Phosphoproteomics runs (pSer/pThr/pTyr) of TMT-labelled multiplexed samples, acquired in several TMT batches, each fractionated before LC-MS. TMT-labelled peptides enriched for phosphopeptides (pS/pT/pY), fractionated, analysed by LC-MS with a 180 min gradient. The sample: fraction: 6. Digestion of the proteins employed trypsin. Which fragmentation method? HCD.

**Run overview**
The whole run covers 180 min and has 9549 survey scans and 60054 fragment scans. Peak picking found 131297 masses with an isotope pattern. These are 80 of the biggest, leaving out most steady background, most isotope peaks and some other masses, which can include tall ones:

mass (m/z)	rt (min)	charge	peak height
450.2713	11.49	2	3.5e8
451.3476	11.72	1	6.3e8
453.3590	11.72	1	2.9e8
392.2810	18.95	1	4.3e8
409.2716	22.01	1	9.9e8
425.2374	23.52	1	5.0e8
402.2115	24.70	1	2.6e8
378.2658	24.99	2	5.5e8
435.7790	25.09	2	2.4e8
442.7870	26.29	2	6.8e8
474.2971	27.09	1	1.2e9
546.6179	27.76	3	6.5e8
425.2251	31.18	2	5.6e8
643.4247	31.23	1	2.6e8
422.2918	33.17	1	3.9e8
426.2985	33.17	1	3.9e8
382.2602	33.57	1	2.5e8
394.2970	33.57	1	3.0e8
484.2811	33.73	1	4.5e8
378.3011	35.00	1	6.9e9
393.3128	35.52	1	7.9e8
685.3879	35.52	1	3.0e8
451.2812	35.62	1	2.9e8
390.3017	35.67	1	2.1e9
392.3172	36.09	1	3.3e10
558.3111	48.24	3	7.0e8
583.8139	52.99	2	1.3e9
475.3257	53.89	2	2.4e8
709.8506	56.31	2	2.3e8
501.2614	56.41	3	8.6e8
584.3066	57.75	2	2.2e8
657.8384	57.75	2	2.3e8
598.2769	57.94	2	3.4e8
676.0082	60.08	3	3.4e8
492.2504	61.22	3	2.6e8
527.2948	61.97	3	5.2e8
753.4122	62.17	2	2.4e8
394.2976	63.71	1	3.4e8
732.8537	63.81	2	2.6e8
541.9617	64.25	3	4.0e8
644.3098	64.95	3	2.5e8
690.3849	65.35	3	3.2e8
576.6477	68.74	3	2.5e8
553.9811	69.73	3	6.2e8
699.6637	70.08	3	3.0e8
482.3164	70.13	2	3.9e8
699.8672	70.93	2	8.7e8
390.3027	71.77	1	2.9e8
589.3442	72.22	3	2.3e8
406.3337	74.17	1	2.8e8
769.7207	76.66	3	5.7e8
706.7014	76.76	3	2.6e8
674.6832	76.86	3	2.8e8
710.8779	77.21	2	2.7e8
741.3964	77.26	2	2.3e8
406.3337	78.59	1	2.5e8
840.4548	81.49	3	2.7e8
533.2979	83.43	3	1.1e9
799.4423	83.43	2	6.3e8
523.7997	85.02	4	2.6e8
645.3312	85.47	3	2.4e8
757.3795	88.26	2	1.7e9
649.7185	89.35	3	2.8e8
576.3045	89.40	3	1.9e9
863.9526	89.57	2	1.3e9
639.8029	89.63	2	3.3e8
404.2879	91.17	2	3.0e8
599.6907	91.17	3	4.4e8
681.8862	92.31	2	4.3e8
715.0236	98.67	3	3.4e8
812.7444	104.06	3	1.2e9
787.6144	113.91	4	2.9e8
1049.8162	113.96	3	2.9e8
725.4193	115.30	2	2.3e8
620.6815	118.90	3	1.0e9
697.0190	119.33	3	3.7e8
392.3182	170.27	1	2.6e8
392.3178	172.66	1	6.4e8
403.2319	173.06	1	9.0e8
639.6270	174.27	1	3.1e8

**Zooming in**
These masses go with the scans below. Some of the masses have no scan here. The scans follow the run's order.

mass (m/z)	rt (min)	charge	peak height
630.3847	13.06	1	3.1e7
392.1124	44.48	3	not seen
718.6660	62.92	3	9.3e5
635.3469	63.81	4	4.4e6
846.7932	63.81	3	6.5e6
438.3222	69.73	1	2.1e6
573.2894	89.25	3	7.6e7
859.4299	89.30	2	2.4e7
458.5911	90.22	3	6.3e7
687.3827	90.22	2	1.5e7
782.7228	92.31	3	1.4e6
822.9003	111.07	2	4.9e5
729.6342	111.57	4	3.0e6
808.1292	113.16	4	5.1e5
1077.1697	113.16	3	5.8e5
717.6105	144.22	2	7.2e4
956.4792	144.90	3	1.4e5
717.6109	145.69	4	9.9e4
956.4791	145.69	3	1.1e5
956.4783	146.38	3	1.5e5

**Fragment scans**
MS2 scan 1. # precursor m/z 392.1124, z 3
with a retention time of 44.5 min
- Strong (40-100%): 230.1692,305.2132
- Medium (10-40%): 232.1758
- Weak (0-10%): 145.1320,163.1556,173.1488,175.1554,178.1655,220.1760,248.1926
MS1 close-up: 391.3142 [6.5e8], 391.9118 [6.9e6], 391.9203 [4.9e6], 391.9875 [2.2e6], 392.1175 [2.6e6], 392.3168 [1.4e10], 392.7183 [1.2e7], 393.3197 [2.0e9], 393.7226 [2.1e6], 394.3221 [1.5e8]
Assignments: nothing assigned
First choice: unknown

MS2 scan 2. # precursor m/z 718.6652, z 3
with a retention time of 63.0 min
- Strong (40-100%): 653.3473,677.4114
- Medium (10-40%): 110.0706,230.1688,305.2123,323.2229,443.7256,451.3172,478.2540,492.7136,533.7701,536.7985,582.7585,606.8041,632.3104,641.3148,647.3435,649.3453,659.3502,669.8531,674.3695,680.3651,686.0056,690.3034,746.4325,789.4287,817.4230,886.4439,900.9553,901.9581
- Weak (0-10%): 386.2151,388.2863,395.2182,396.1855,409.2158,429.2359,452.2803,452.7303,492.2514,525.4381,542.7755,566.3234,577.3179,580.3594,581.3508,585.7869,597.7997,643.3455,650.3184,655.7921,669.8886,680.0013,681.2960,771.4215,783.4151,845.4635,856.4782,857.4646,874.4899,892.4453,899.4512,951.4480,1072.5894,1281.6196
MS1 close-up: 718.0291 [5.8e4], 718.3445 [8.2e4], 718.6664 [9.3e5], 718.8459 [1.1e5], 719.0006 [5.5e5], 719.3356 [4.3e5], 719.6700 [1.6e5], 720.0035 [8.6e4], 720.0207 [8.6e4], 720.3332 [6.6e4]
Assignments: 451.3172 y1 +K[TMTpro], 580.3594 y2 +E, 677.4114 y3 +P, 585.7869 y7++, 452.2803 b1 +[TMTpro]-F, 566.3234 b2 +N, 680.3651 b4 +GG, 817.4230 b5 +H, 409.2158 b5++, 492.7136 b6++ +S[Phospho], 655.7921 b9++ +PTQ, 746.4325 y4-H3PO4, 874.4899 y5-H3PO4, 1072.5894 y7-H3PO4, 536.7985 y7-H3PO4++, 886.4439 b6-H3PO4, 443.7256 b6-H3PO4++, 492.2514 b7-H3PO4++, 542.7755 b8-H3PO4++, 582.7585 b8-H2O++, 606.8041 b9-H3PO4++, 690.3034 b10-H3PO4++, 789.4287 a5, 686.0056 prec-H3PO4+++, 110.0706 immonium H, 305.2123 intact tag
First choice: [TMTpro]-FNGGHS[Phospho]PTQS[Phospho]PEK[TMTpro]
P(correct): 0.99

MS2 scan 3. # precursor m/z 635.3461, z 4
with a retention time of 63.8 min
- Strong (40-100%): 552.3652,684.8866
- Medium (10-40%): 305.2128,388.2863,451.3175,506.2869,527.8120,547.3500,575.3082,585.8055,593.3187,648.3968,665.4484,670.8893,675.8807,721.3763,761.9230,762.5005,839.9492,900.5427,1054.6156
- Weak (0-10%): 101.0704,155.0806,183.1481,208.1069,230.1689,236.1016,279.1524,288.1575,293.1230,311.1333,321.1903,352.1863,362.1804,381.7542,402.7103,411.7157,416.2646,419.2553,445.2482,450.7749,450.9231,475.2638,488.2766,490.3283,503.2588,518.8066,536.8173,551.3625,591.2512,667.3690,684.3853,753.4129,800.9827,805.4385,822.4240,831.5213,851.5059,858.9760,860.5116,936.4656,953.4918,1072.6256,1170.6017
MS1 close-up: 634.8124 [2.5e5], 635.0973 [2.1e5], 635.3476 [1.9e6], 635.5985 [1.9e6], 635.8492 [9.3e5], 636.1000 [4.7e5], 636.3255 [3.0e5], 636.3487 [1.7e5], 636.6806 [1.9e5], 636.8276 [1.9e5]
Assignments: 451.3175 y1 +K[TMTpro], 552.3652 y2 +T, 665.4484 y3 +I, 762.5005 y4 +P, 381.7542 y4++, 1170.6017 y8, 585.8055 y8++, 858.9760 y11++ +GGK[TMTpro], 419.2553 b1 +[TMTpro]-N, 506.2869 b2 +S, 593.3187 b3 +S, 721.3763 b4 +Q, 822.4240 b5 +T, 936.4656 b7 +GG, 684.8866 b8++ +K[TMTpro], 761.9230 b10++ +PG, 805.4385 b11++ +S, 831.5213 y5-H3PO4, 416.2646 y5-H3PO4++, 1072.6256 y8-H3PO4, 536.8173 y8-H3PO4++, 860.5116 y12-H3PO4++, 488.2766 b2-H2O, 575.3082 b3-H2O, 675.8807 b8-H2O++, 753.4129 b10-NH3++, 839.9492 b12-H3PO4++, 155.0806 int PG, 490.3283 int GK[TMTpro], 547.3500 int GGK[TMTpro], 648.3968 int TGGK[TMTpro], 101.0704 immonium Q, 305.2128 intact tag
First choice: [TMTpro]-NSSQTGGK[TMTpro]PGSS[Phospho]PITK[TMTpro]
P(correct): 0.98

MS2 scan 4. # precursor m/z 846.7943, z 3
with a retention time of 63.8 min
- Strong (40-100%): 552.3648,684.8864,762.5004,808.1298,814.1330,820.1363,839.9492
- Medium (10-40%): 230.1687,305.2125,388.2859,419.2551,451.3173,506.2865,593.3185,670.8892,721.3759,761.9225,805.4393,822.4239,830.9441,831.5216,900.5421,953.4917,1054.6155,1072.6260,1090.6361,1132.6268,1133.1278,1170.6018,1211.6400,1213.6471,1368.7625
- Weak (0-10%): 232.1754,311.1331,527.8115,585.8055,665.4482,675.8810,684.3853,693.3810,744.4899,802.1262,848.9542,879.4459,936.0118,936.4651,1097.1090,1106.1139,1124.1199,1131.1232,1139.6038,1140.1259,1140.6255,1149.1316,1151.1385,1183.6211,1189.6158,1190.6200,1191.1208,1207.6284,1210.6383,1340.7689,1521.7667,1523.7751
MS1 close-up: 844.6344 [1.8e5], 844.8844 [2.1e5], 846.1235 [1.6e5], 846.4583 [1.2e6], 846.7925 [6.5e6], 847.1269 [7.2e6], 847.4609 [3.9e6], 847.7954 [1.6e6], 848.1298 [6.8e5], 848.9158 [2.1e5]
Same neutral mass as scan 3, in a different charge state and at about the same time. The peaks in common include that scan's b10++, b11++, y1, y2, y3, y4, y8 and y8++.
Assignments: 451.3173 y1 +K[TMTpro], 552.3648 y2 +T, 665.4482 y3 +I, 762.5004 y4 +P, 1170.6018 y8, 585.8055 y8++, 419.2551 b1 +[TMTpro]-N, 506.2865 b2 +S, 593.3185 b3 +S, 721.3759 b4 +Q, 822.4239 b5 +T, 879.4459 b6 +G, 936.4651 b7 +G, 1368.7625 b8 +K[TMTpro], 684.8864 b8++, 761.9225 b10++ +PG, 805.4393 b11++ +S, 744.4899 y4-H2O, 831.5216 y5-H3PO4, 1072.6260 y8-H3PO4, 675.8810 b8-H2O++, 839.9492 b12-H3PO4++, 693.3810 a4, 1340.7689 a8, 814.1330 prec-H3PO4+++, 305.2125 intact tag
First choice: [TMTpro]-NSSQTGGK[TMTpro]PGSS[Phospho]PITK[TMTpro]
P(correct): 0.98

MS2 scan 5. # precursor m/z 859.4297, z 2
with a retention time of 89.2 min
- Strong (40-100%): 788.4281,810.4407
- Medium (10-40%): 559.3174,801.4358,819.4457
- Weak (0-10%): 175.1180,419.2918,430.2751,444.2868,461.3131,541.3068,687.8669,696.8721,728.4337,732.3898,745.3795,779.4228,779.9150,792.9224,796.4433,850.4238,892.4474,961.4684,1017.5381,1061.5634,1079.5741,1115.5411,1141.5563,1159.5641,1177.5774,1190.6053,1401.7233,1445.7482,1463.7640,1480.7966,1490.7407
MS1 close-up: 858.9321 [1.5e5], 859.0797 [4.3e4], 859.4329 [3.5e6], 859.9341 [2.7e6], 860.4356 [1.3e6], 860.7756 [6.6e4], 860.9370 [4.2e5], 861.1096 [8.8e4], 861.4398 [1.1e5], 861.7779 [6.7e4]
Assignments: 175.1180 y1 +R, 430.2751 y4 +LAA, 559.3174 y5 +E, 745.3795 y7 +AD, 892.4474 y8 +F, 461.3131 b1 +[TMTpro]-R, 541.3068 y5-H2O, 961.4684 y9-H3PO4, 1159.5641 y11-H3PO4, 728.4337 b4-H3PO4, 1061.5634 b7-H3PO4, 1190.6053 b8-H3PO4, 687.8669 b10-H3PO4++, 810.4407 prec-H3PO4++, 850.4238 prec-H2O++
First choice: [TMTpro]-RPTS[Phospho]FADELAAR
P(correct): 0.90
Close rivals: [TMTpro]-RPT[Phospho]SFADELAAR (0.10)

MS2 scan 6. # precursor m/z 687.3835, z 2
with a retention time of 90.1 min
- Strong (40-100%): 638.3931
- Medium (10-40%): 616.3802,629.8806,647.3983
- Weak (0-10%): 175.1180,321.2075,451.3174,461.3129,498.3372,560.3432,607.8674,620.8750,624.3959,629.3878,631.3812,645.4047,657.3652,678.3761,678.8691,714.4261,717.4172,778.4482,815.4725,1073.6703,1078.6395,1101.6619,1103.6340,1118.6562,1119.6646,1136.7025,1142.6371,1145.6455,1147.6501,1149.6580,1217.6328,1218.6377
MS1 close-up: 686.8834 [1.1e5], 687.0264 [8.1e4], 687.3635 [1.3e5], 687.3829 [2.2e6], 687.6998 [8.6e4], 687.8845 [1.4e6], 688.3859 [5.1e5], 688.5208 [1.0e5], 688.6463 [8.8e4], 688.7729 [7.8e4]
Assignments: 175.1180 y1 +R, 498.3372 y4 +PLI, 645.4047 y5 +F, 461.3129 b1 +[TMTpro]-R, 714.4261 y6-H3PO4, 815.4725 y7-H3PO4, 631.3812 b3-H3PO4, 778.4482 b4-H3PO4, 1101.6619 b7-H3PO4, 638.3931 prec-H3PO4++, 678.3761 prec-H2O++, 678.8691 prec-NH3++
First choice: [TMTpro]-RTS[Phospho]FPLIR
P(correct): 0.85
Close rivals: none of these (0.15)

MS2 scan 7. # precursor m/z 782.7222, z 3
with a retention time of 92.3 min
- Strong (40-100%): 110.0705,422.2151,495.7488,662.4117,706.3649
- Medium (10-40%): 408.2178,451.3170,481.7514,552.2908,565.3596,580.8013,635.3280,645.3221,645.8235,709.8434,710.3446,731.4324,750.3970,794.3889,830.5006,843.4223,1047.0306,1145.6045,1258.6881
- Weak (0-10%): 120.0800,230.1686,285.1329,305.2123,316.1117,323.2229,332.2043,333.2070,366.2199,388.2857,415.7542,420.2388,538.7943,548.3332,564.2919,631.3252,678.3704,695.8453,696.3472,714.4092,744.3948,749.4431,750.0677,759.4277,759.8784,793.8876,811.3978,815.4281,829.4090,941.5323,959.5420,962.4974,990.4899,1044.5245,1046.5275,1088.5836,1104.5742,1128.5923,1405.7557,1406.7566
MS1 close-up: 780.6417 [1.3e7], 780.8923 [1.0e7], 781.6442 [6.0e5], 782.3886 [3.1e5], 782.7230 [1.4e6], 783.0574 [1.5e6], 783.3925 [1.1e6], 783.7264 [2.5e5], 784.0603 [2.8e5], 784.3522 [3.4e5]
Assignments: 451.3170 y1 +K[TMTpro], 565.3596 y2 +N, 662.4117 y3 +P, 829.4090 y4 +S[Phospho], 420.2388 b1 +[TMTpro]-D, 564.2919 b3 +GS, 635.3280 b4 +A, 706.3649 b5 +A, 843.4223 b6 +H, 422.2151 b6++, 990.4899 b7 +F, 495.7488 b7++, 552.2908 b8++ +L, 580.8013 b9++ +G, 645.3221 b10++ +E, 709.8434 b11++ +E, 548.3332 y2-NH3, 731.4324 y4-H3PO4, 811.3978 y4-H2O, 366.2199 y4-H3PO4++, 830.5006 y5-H3PO4, 415.7542 y5-H3PO4++, 959.5420 y6-H3PO4, 1088.5836 y7-H3PO4, 1145.6045 y8-H3PO4, 1258.6881 y9-H3PO4, 1405.7557 y10-H3PO4, 793.8876 b13-H3PO4++, 678.3704 a5, 815.4281 a6, 962.4974 a7, 750.0677 prec-H3PO4+++, 285.1329 int HF, 316.1117 int GEE, 110.0705 immonium H, 120.0800 immonium F, 305.2123 intact tag, 645.8235 b10++ 13C, 710.3446 b11++ 13C, 794.3889 b13-H3PO4++ 13C, 1406.7566 y10-H3PO4 13C
First choice: [TMTpro]-DGSAAHFLGEEVS[Phospho]PNK[TMTpro]
P(correct): 0.99

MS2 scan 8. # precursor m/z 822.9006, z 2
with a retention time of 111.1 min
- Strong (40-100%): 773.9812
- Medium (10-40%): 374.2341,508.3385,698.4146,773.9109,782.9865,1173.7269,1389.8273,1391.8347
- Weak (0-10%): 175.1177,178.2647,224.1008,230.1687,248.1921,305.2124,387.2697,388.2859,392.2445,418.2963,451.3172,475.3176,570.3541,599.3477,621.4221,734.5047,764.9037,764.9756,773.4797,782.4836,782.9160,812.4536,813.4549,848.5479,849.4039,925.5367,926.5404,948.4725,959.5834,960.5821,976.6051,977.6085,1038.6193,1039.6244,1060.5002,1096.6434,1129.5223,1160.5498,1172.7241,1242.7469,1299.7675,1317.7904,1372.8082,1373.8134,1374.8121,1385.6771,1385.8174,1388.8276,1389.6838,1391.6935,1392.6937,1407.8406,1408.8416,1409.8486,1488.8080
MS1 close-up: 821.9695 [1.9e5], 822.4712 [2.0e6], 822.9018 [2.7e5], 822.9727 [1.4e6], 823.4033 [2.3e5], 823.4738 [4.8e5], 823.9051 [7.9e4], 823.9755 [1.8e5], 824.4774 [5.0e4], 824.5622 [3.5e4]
Assignments: 175.1177 y1 +R, 387.2697 y3 +LV, 599.3477 y5 +PD, 698.4146 y6 +V, 1060.5002 y9 +C[Carbamidomethyl]SD, 418.2963 b1 +[TMTpro]-I, 1129.5223 y10-H3PO4, 849.4039 b5-H3PO4, 948.4725 b6-H3PO4, 1160.5498 b8-H3PO4, 773.9109 prec-H3PO4++, 305.2124 intact tag
First choice: [TMTpro]-IS[Phospho]C[Carbamidomethyl]SDVPDLVR
P(correct): 0.75
Close rivals: [TMTpro]-ISC[Carbamidomethyl]S[Phospho]DVPDLVR (0.20)

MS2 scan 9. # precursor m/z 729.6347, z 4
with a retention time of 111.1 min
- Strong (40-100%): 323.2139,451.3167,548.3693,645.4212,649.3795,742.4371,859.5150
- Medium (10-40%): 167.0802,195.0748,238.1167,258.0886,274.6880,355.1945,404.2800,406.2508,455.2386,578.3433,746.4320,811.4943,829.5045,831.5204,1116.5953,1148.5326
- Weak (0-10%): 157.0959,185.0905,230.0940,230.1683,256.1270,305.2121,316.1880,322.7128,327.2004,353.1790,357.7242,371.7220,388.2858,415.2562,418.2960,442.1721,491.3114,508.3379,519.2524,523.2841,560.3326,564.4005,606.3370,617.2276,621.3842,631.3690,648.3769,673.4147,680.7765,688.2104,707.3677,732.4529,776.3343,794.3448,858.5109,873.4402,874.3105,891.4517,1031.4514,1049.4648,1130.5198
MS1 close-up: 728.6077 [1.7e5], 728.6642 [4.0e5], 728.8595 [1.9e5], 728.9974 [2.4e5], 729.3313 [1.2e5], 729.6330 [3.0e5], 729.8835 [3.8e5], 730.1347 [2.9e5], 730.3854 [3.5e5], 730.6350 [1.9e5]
Assignments: 451.3167 y1 +K[TMTpro], 548.3693 y2 +P, 274.6880 y2++, 645.4212 y3 +P, 323.2139 y3++, 732.4529 y4 +S, 829.5045 y5 +P, 415.2562 y5++, 404.2800 b1 +[TMTpro]-V, 491.3114 b2 +S, 578.3433 b3 +S, 649.3795 b4 +A, 746.4320 b5 +P, 859.5150 b6 +I, 1116.5953 b8 +PC[Carbamidomethyl], 357.7242 y4-H2O++, 811.4943 y5-H2O, 406.2508 y5-H2O++, 891.4517 y15-H2O++, 560.3326 b3-H2O, 631.3690 b4-H2O, 621.3842 a4, 831.5204 a6, 157.0959 int PS-CO, 167.0802 int PS-H2O, 185.0905 int PS, 230.0940 int PC[Carbamidomethyl]-CO, 238.1167 int SAP-H2O, 256.1270 int SAP, 258.0886 int PC[Carbamidomethyl], 353.1790 int PSPA, 355.1945 int PSAV, 523.2841 int PAPSAV, 617.2276 int PS[Phospho]PSPA, 305.2121 intact tag
First choice: [TMTpro]-VSSAPIPC[Carbamidomethyl]PS[Phospho]PSPAPSAVPSPPK[TMTpro]
P(correct): 0.40
Close rivals: [TMTpro]-VSSAPIPC[Carbamidomethyl]PSPS[Phospho]PAPSAVPSPPK[TMTpro] (0.35); [TMTpro]-VSSAPIPC[Carbamidomethyl]PSPSPAPSAVPS[Phospho]PPK[TMTpro] (0.10); [TMTpro]-VSSAPIPC[Carbamidomethyl]PSPSPAPS[Phospho]AVPSPPK[TMTpro] (0.10)

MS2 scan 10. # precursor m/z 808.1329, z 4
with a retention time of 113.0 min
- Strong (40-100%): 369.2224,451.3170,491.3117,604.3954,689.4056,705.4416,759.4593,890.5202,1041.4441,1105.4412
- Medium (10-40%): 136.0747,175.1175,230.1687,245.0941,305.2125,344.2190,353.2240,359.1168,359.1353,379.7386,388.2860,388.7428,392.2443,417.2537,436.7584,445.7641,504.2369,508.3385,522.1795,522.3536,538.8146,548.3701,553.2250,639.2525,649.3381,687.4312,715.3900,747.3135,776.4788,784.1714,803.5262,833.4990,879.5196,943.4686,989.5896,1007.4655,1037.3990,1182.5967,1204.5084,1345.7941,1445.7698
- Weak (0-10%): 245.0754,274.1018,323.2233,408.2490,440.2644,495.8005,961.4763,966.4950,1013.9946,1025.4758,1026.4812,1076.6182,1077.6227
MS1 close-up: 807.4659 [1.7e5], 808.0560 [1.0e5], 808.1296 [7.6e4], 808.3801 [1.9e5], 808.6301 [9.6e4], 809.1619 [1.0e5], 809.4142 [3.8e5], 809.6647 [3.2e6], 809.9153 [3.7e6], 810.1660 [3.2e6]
Assignments: 175.1175 y1 +R, 369.2224 y3 +PP, 747.3135 y6 +PNS[Phospho], 1105.4412 y9 +PM[Oxidation]N, 553.2250 y9++, 1204.5084 y10 +V, 392.2443 b1 +[TMTpro]-S, 491.3117 b2 +V, 604.3954 b3 +L, 705.4416 b4 +T, 776.4788 b5 +A, 833.4990 b6 +G, 890.5202 b7 +G, 989.5896 b8 +V, 1076.6182 b9 +S, 649.3381 y6-H3PO4, 1007.4655 y9-H3PO4, 1041.4441 y9-CH4SO, 504.2369 y9-H3PO4++, 687.4312 b4-H2O, 245.0754 int DE, 245.0941 int PM[Oxidation], 274.1018 int SGE, 359.1168 int DEN, 359.1353 int PM[Oxidation]N, 522.1795 int DENY, 136.0747 immonium Y, 305.2125 intact tag, 1077.6227 b9 13C
First choice: [TMTpro]-SVLTAGGVSGEELDENYVPM[Oxidation]NPNS[Phospho]PPR
P(correct): 0.90

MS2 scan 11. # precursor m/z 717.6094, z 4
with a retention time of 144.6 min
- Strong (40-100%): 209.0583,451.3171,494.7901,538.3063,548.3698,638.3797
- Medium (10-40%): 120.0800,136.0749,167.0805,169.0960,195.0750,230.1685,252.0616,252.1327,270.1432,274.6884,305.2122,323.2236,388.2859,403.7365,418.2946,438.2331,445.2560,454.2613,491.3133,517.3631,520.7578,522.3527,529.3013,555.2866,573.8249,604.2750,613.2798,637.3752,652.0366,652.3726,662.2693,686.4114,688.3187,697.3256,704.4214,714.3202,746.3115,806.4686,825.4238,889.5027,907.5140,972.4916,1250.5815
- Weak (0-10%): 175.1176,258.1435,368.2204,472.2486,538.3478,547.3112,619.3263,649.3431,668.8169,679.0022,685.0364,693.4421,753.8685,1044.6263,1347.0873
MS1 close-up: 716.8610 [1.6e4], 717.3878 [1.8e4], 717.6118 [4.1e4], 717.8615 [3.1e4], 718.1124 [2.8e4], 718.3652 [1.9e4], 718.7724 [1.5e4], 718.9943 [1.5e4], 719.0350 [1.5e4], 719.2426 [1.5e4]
Assignments: 451.3171 y1 +K[TMTpro], 548.3698 y2 +P, 274.6884 y2++, 662.2693 y8++, 746.3115 y10++ +PA, 491.3133 b2 +[TMTpro]-SV, 638.3797 b3 +F, 806.4686 b5 +PA, 907.5140 b6 +T, 704.4214 y4-H3PO4, 613.2798 y8-H3PO4++, 697.3256 y10-H3PO4++, 753.8685 y11-H3PO4++, 889.5027 b6-H2O, 252.1327 int PAT-H2O, 258.1435 int VSA, 270.1432 int PAT, 120.0800 immonium F, 305.2122 intact tag
First choice: [TMTpro]-SVFPATVSAVLPAPS[Phospho]PC[Carbamidomethyl]SS[Phospho]PK[TMTpro]
P(correct): 0.70
Close rivals: [TMTpro]-SVFPATVSAVLPAPS[Phospho]PC[Carbamidomethyl]S[Phospho]SPK[TMTpro] (0.25)

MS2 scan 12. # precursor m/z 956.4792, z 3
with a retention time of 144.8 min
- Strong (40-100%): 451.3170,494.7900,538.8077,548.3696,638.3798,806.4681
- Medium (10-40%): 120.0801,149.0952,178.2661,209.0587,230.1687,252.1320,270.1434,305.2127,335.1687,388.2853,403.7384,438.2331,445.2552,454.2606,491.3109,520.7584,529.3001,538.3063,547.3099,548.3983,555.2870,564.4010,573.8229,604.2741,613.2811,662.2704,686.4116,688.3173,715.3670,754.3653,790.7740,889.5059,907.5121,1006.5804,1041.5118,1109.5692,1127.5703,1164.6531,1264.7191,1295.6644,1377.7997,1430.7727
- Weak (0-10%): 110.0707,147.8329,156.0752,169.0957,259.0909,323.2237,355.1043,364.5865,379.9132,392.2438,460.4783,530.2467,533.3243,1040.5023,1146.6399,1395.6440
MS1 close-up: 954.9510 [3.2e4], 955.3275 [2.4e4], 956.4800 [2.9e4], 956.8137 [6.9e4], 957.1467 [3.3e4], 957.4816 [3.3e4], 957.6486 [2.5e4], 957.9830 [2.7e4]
Assignments: 451.3170 y1 +K[TMTpro], 548.3696 y2 +P, 715.3670 y3 +S[Phospho], 530.2467 y6++ +PC[Carbamidomethyl]S, 662.2704 y8++ +PS[Phospho], 392.2438 b1 +[TMTpro]-S, 491.3109 b2 +V, 638.3798 b3 +F, 806.4681 b5 +PA, 907.5121 b6 +T, 1006.5804 b7 +V, 1164.6531 b9 +SA, 613.2811 y8-H3PO4++, 889.5059 b6-H2O, 1146.6399 b9-H2O, 252.1320 int PAT-H2O, 270.1434 int PAT, 120.0801 immonium F, 305.2127 intact tag
First choice: [TMTpro]-SVFPATVSAVLPAPS[Phospho]PC[Carbamidomethyl]SS[Phospho]PK[TMTpro]
P(correct): 0.80
Close rivals: [TMTpro]-SVFPATVSAVLPAPSPC[Carbamidomethyl]S[Phospho]S[Phospho]PK[TMTpro] (0.15)

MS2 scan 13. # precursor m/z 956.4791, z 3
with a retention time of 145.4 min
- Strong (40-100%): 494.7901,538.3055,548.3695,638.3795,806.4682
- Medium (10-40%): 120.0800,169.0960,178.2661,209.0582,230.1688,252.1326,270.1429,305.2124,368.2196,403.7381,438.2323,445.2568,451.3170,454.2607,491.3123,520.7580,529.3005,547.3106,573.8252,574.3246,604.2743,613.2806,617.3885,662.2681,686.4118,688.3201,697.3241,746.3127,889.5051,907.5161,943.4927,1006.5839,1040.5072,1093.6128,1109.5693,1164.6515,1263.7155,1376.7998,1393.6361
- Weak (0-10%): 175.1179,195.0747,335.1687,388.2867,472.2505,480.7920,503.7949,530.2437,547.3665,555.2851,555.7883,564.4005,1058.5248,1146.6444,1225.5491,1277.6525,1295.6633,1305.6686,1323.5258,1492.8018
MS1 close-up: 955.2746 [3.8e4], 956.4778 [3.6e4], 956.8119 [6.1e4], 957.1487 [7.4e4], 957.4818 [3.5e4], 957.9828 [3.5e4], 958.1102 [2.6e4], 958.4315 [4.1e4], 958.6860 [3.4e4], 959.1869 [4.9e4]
Assignments: 451.3170 y1 +K[TMTpro], 548.3695 y2 +P, 530.2437 y6++, 1323.5258 y8 +PS[Phospho], 662.2681 y8++, 746.3127 y10++ +PA, 491.3123 b2 +[TMTpro]-SV, 638.3795 b3 +F, 806.4682 b5 +PA, 907.5161 b6 +T, 1006.5839 b7 +V, 1093.6128 b8 +S, 1164.6515 b9 +A, 1263.7155 b10 +V, 1376.7998 b11 +L, 617.3885 y3-H3PO4, 1225.5491 y8-H3PO4, 613.2806 y8-H3PO4++, 1393.6361 y10-H3PO4, 697.3241 y10-H3PO4++, 889.5051 b6-H2O, 1146.6444 b9-H2O, 169.0960 int PA, 252.1326 int PAT-H2O, 270.1429 int PAT, 120.0800 immonium F, 305.2124 intact tag
First choice: [TMTpro]-SVFPATVSAVLPAPS[Phospho]PC[Carbamidomethyl]SS[Phospho]PK[TMTpro]
P(correct): 0.75
Close rivals: [TMTpro]-SVFPATVSAVLPAPSPC[Carbamidomethyl]S[Phospho]S[Phospho]PK[TMTpro] (0.15); [TMTpro]-SVFPATVSAVLPAPS[Phospho]PC[Carbamidomethyl]S[Phospho]SPK[TMTpro] (0.05)

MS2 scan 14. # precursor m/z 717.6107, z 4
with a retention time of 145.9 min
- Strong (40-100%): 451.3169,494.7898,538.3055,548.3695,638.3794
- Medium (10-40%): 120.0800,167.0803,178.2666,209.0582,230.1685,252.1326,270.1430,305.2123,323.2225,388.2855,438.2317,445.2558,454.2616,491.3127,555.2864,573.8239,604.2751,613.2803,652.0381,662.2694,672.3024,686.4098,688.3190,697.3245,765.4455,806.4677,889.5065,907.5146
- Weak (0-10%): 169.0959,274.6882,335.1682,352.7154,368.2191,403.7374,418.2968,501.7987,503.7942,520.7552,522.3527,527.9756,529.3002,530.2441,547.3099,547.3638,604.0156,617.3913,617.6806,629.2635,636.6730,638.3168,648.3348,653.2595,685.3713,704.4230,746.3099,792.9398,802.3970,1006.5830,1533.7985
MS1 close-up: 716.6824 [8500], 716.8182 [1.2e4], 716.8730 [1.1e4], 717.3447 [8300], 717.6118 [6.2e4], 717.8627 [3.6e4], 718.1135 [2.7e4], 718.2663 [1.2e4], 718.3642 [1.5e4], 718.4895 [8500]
Assignments: 451.3169 y1 +K[TMTpro], 548.3695 y2 +P, 274.6882 y2++, 802.3970 y4 +SS[Phospho], 530.2441 y6++ +PC[Carbamidomethyl], 662.2694 y8++ +PS[Phospho], 746.3099 y10++ +PA, 491.3127 b2 +[TMTpro]-SV, 638.3794 b3 +F, 806.4677 b5 +PA, 907.5146 b6 +T, 1006.5830 b7 +V, 617.3913 y3-H3PO4, 704.4230 y4-H3PO4, 352.7154 y4-H3PO4++, 613.2803 y8-H3PO4++, 653.2595 y8-H2O++, 697.3245 y10-H3PO4++, 889.5065 b6-H2O, 169.0959 int PA, 252.1326 int PAT-H2O, 270.1430 int PAT, 120.0800 immonium F, 305.2123 intact tag
First choice: [TMTpro]-SVFPATVSAVLPAPS[Phospho]PC[Carbamidomethyl]SS[Phospho]PK[TMTpro]
P(correct): 0.90
Close rivals: [TMTpro]-SVFPATVSAVLPAPS[Phospho]PC[Carbamidomethyl]S[Phospho]SPK[TMTpro] (0.05)

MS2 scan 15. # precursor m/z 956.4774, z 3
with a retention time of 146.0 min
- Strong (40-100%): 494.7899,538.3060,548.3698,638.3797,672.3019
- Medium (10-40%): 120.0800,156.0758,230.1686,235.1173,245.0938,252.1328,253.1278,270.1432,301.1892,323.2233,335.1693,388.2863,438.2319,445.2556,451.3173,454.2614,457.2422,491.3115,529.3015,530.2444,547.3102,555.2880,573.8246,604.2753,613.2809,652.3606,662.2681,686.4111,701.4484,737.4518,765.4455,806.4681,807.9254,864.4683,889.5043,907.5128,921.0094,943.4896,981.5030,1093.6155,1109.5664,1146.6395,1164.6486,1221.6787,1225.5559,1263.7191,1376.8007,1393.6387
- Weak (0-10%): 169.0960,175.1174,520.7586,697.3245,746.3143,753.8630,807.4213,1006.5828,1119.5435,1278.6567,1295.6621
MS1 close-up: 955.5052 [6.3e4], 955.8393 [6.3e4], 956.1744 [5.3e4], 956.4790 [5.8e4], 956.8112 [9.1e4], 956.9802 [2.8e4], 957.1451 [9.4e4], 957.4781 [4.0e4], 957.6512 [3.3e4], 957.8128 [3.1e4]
The same neutral mass as scan 14, at another charge and at about the same time. Recurring here: that scan's b5, b6, b7, y1, y2, y6++, y8++ and y10++.
Assignments: 451.3173 y1 +K[TMTpro], 548.3698 y2 +P, 530.2444 y6++, 662.2681 y8++ +PS[Phospho], 746.3143 y10++ +PA, 491.3115 b2 +[TMTpro]-SV, 638.3797 b3 +F, 806.4681 b5 +PA, 907.5128 b6 +T, 1006.5828 b7 +V, 1093.6155 b8 +S, 1164.6486 b9 +A, 1263.7191 b10 +V, 1376.8007 b11 +L, 1225.5559 y8-H3PO4, 613.2809 y8-H3PO4++, 1393.6387 y10-H3PO4, 697.3245 y10-H3PO4++, 753.8630 y11-H3PO4++, 889.5043 b6-H2O, 1146.6395 b9-H2O, 169.0960 int PA, 252.1328 int PAT-H2O, 270.1432 int PAT, 120.0800 immonium F
First choice: [TMTpro]-SVFPATVSAVLPAPS[Phospho]PC[Carbamidomethyl]SS[Phospho]PK[TMTpro]
P(correct): 0.70
Close rivals: [TMTpro]-SVFPATVSAVLPAPS[Phospho]PC[Carbamidomethyl]S[Phospho]SPK[TMTpro] (0.15); [TMTpro]-SVFPATVSAVLPAPSPC[Carbamidomethyl]S[Phospho]S[Phospho]PK[TMTpro] (0.10)

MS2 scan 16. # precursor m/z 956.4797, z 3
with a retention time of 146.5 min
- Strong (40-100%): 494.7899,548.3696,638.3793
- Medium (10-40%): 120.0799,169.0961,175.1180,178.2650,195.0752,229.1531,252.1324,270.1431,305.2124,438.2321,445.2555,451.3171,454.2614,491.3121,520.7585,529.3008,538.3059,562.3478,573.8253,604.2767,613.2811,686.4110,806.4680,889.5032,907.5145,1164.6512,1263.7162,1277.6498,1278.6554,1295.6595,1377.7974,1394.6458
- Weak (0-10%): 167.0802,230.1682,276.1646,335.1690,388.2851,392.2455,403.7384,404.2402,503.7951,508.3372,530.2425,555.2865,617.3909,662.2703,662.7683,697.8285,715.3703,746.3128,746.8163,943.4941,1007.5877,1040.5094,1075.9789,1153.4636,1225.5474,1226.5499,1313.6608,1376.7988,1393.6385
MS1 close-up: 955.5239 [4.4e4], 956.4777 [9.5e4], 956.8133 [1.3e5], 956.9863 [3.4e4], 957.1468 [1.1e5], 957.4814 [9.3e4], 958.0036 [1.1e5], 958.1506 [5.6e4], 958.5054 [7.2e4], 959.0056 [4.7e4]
Same neutral mass as scan 14, at another charge. Recurring here: that scan's b3, b5, b6, y1, y2, y6++, y8++ and y10++.
Assignments: 451.3171 y1 +K[TMTpro], 548.3696 y2 +P, 715.3703 y3 +S[Phospho], 530.2425 y6++ +PC[Carbamidomethyl]S, 662.2703 y8++ +PS[Phospho], 746.3128 y10++ +PA, 392.2455 b1 +[TMTpro]-S, 491.3121 b2 +V, 638.3793 b3 +F, 806.4680 b5 +PA, 907.5145 b6 +T, 1164.6512 b9 +VSA, 1263.7162 b10 +V, 1376.7988 b11 +L, 617.3909 y3-H3PO4, 1225.5474 y8-H3PO4, 613.2811 y8-H3PO4++, 1393.6385 y10-H3PO4, 889.5032 b6-H2O, 169.0961 int PA, 252.1324 int PAT-H2O, 270.1431 int PAT, 120.0799 immonium F, 305.2124 intact tag, 662.7683 y8++ 13C, 746.8163 y10++ 13C, 1226.5499 y8-H3PO4 13C, 1394.6458 y10-H3PO4 13C
First choice: [TMTpro]-SVFPATVSAVLPAPS[Phospho]PC[Carbamidomethyl]SS[Phospho]PK[TMTpro]
P(correct): 0.80
Close rivals: [TMTpro]-SVFPATVSAVLPAPSPC[Carbamidomethyl]S[Phospho]S[Phospho]PK[TMTpro] (0.15)

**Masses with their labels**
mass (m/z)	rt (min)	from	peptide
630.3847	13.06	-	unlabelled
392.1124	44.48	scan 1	unlabelled
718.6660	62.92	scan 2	[TMTpro]-FNGGHS[Phospho]PTQS[Phospho]PEK[TMTpro]
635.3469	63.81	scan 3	[TMTpro]-NSSQTGGK[TMTpro]PGSS[Phospho]PITK[TMTpro]
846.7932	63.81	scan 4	[TMTpro]-NSSQTGGK[TMTpro]PGSS[Phospho]PITK[TMTpro]
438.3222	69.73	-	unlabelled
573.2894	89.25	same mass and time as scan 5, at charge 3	[TMTpro]-RPTS[Phospho]FADELAAR (site uncertain)
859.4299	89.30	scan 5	[TMTpro]-RPTS[Phospho]FADELAAR (site uncertain)
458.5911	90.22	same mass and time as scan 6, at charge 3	[TMTpro]-RTS[Phospho]FPLIR
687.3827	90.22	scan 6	[TMTpro]-RTS[Phospho]FPLIR
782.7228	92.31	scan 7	[TMTpro]-DGSAAHFLGEEVS[Phospho]PNK[TMTpro]
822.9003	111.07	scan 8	[TMTpro]-IS[Phospho]C[Carbamidomethyl]SDVPDLVR (site uncertain)
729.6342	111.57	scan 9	[TMTpro]-VSSAPIPC[Carbamidomethyl]PS[Phospho]PSPAPSAVPSPPK[TMTpro] (site uncertain)
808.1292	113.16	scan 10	[TMTpro]-SVLTAGGVSGEELDENYVPM[Oxidation]NPNS[Phospho]PPR
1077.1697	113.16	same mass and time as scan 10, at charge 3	[TMTpro]-SVLTAGGVSGEELDENYVPM[Oxidation]NPNS[Phospho]PPR
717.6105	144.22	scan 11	[TMTpro]-SVFPATVSAVLPAPS[Phospho]PC[Carbamidomethyl]SS[Phospho]PK[TMTpro] (site uncertain)
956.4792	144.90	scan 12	[TMTpro]-SVFPATVSAVLPAPS[Phospho]PC[Carbamidomethyl]SS[Phospho]PK[TMTpro] (site uncertain)
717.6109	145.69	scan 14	[TMTpro]-SVFPATVSAVLPAPS[Phospho]PC[Carbamidomethyl]SS[Phospho]PK[TMTpro] (site uncertain)
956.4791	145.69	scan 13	[TMTpro]-SVFPATVSAVLPAPS[Phospho]PC[Carbamidomethyl]SS[Phospho]PK[TMTpro] (site uncertain)
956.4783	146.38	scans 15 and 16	[TMTpro]-SVFPATVSAVLPAPS[Phospho]PC[Carbamidomethyl]SS[Phospho]PK[TMTpro] (site uncertain)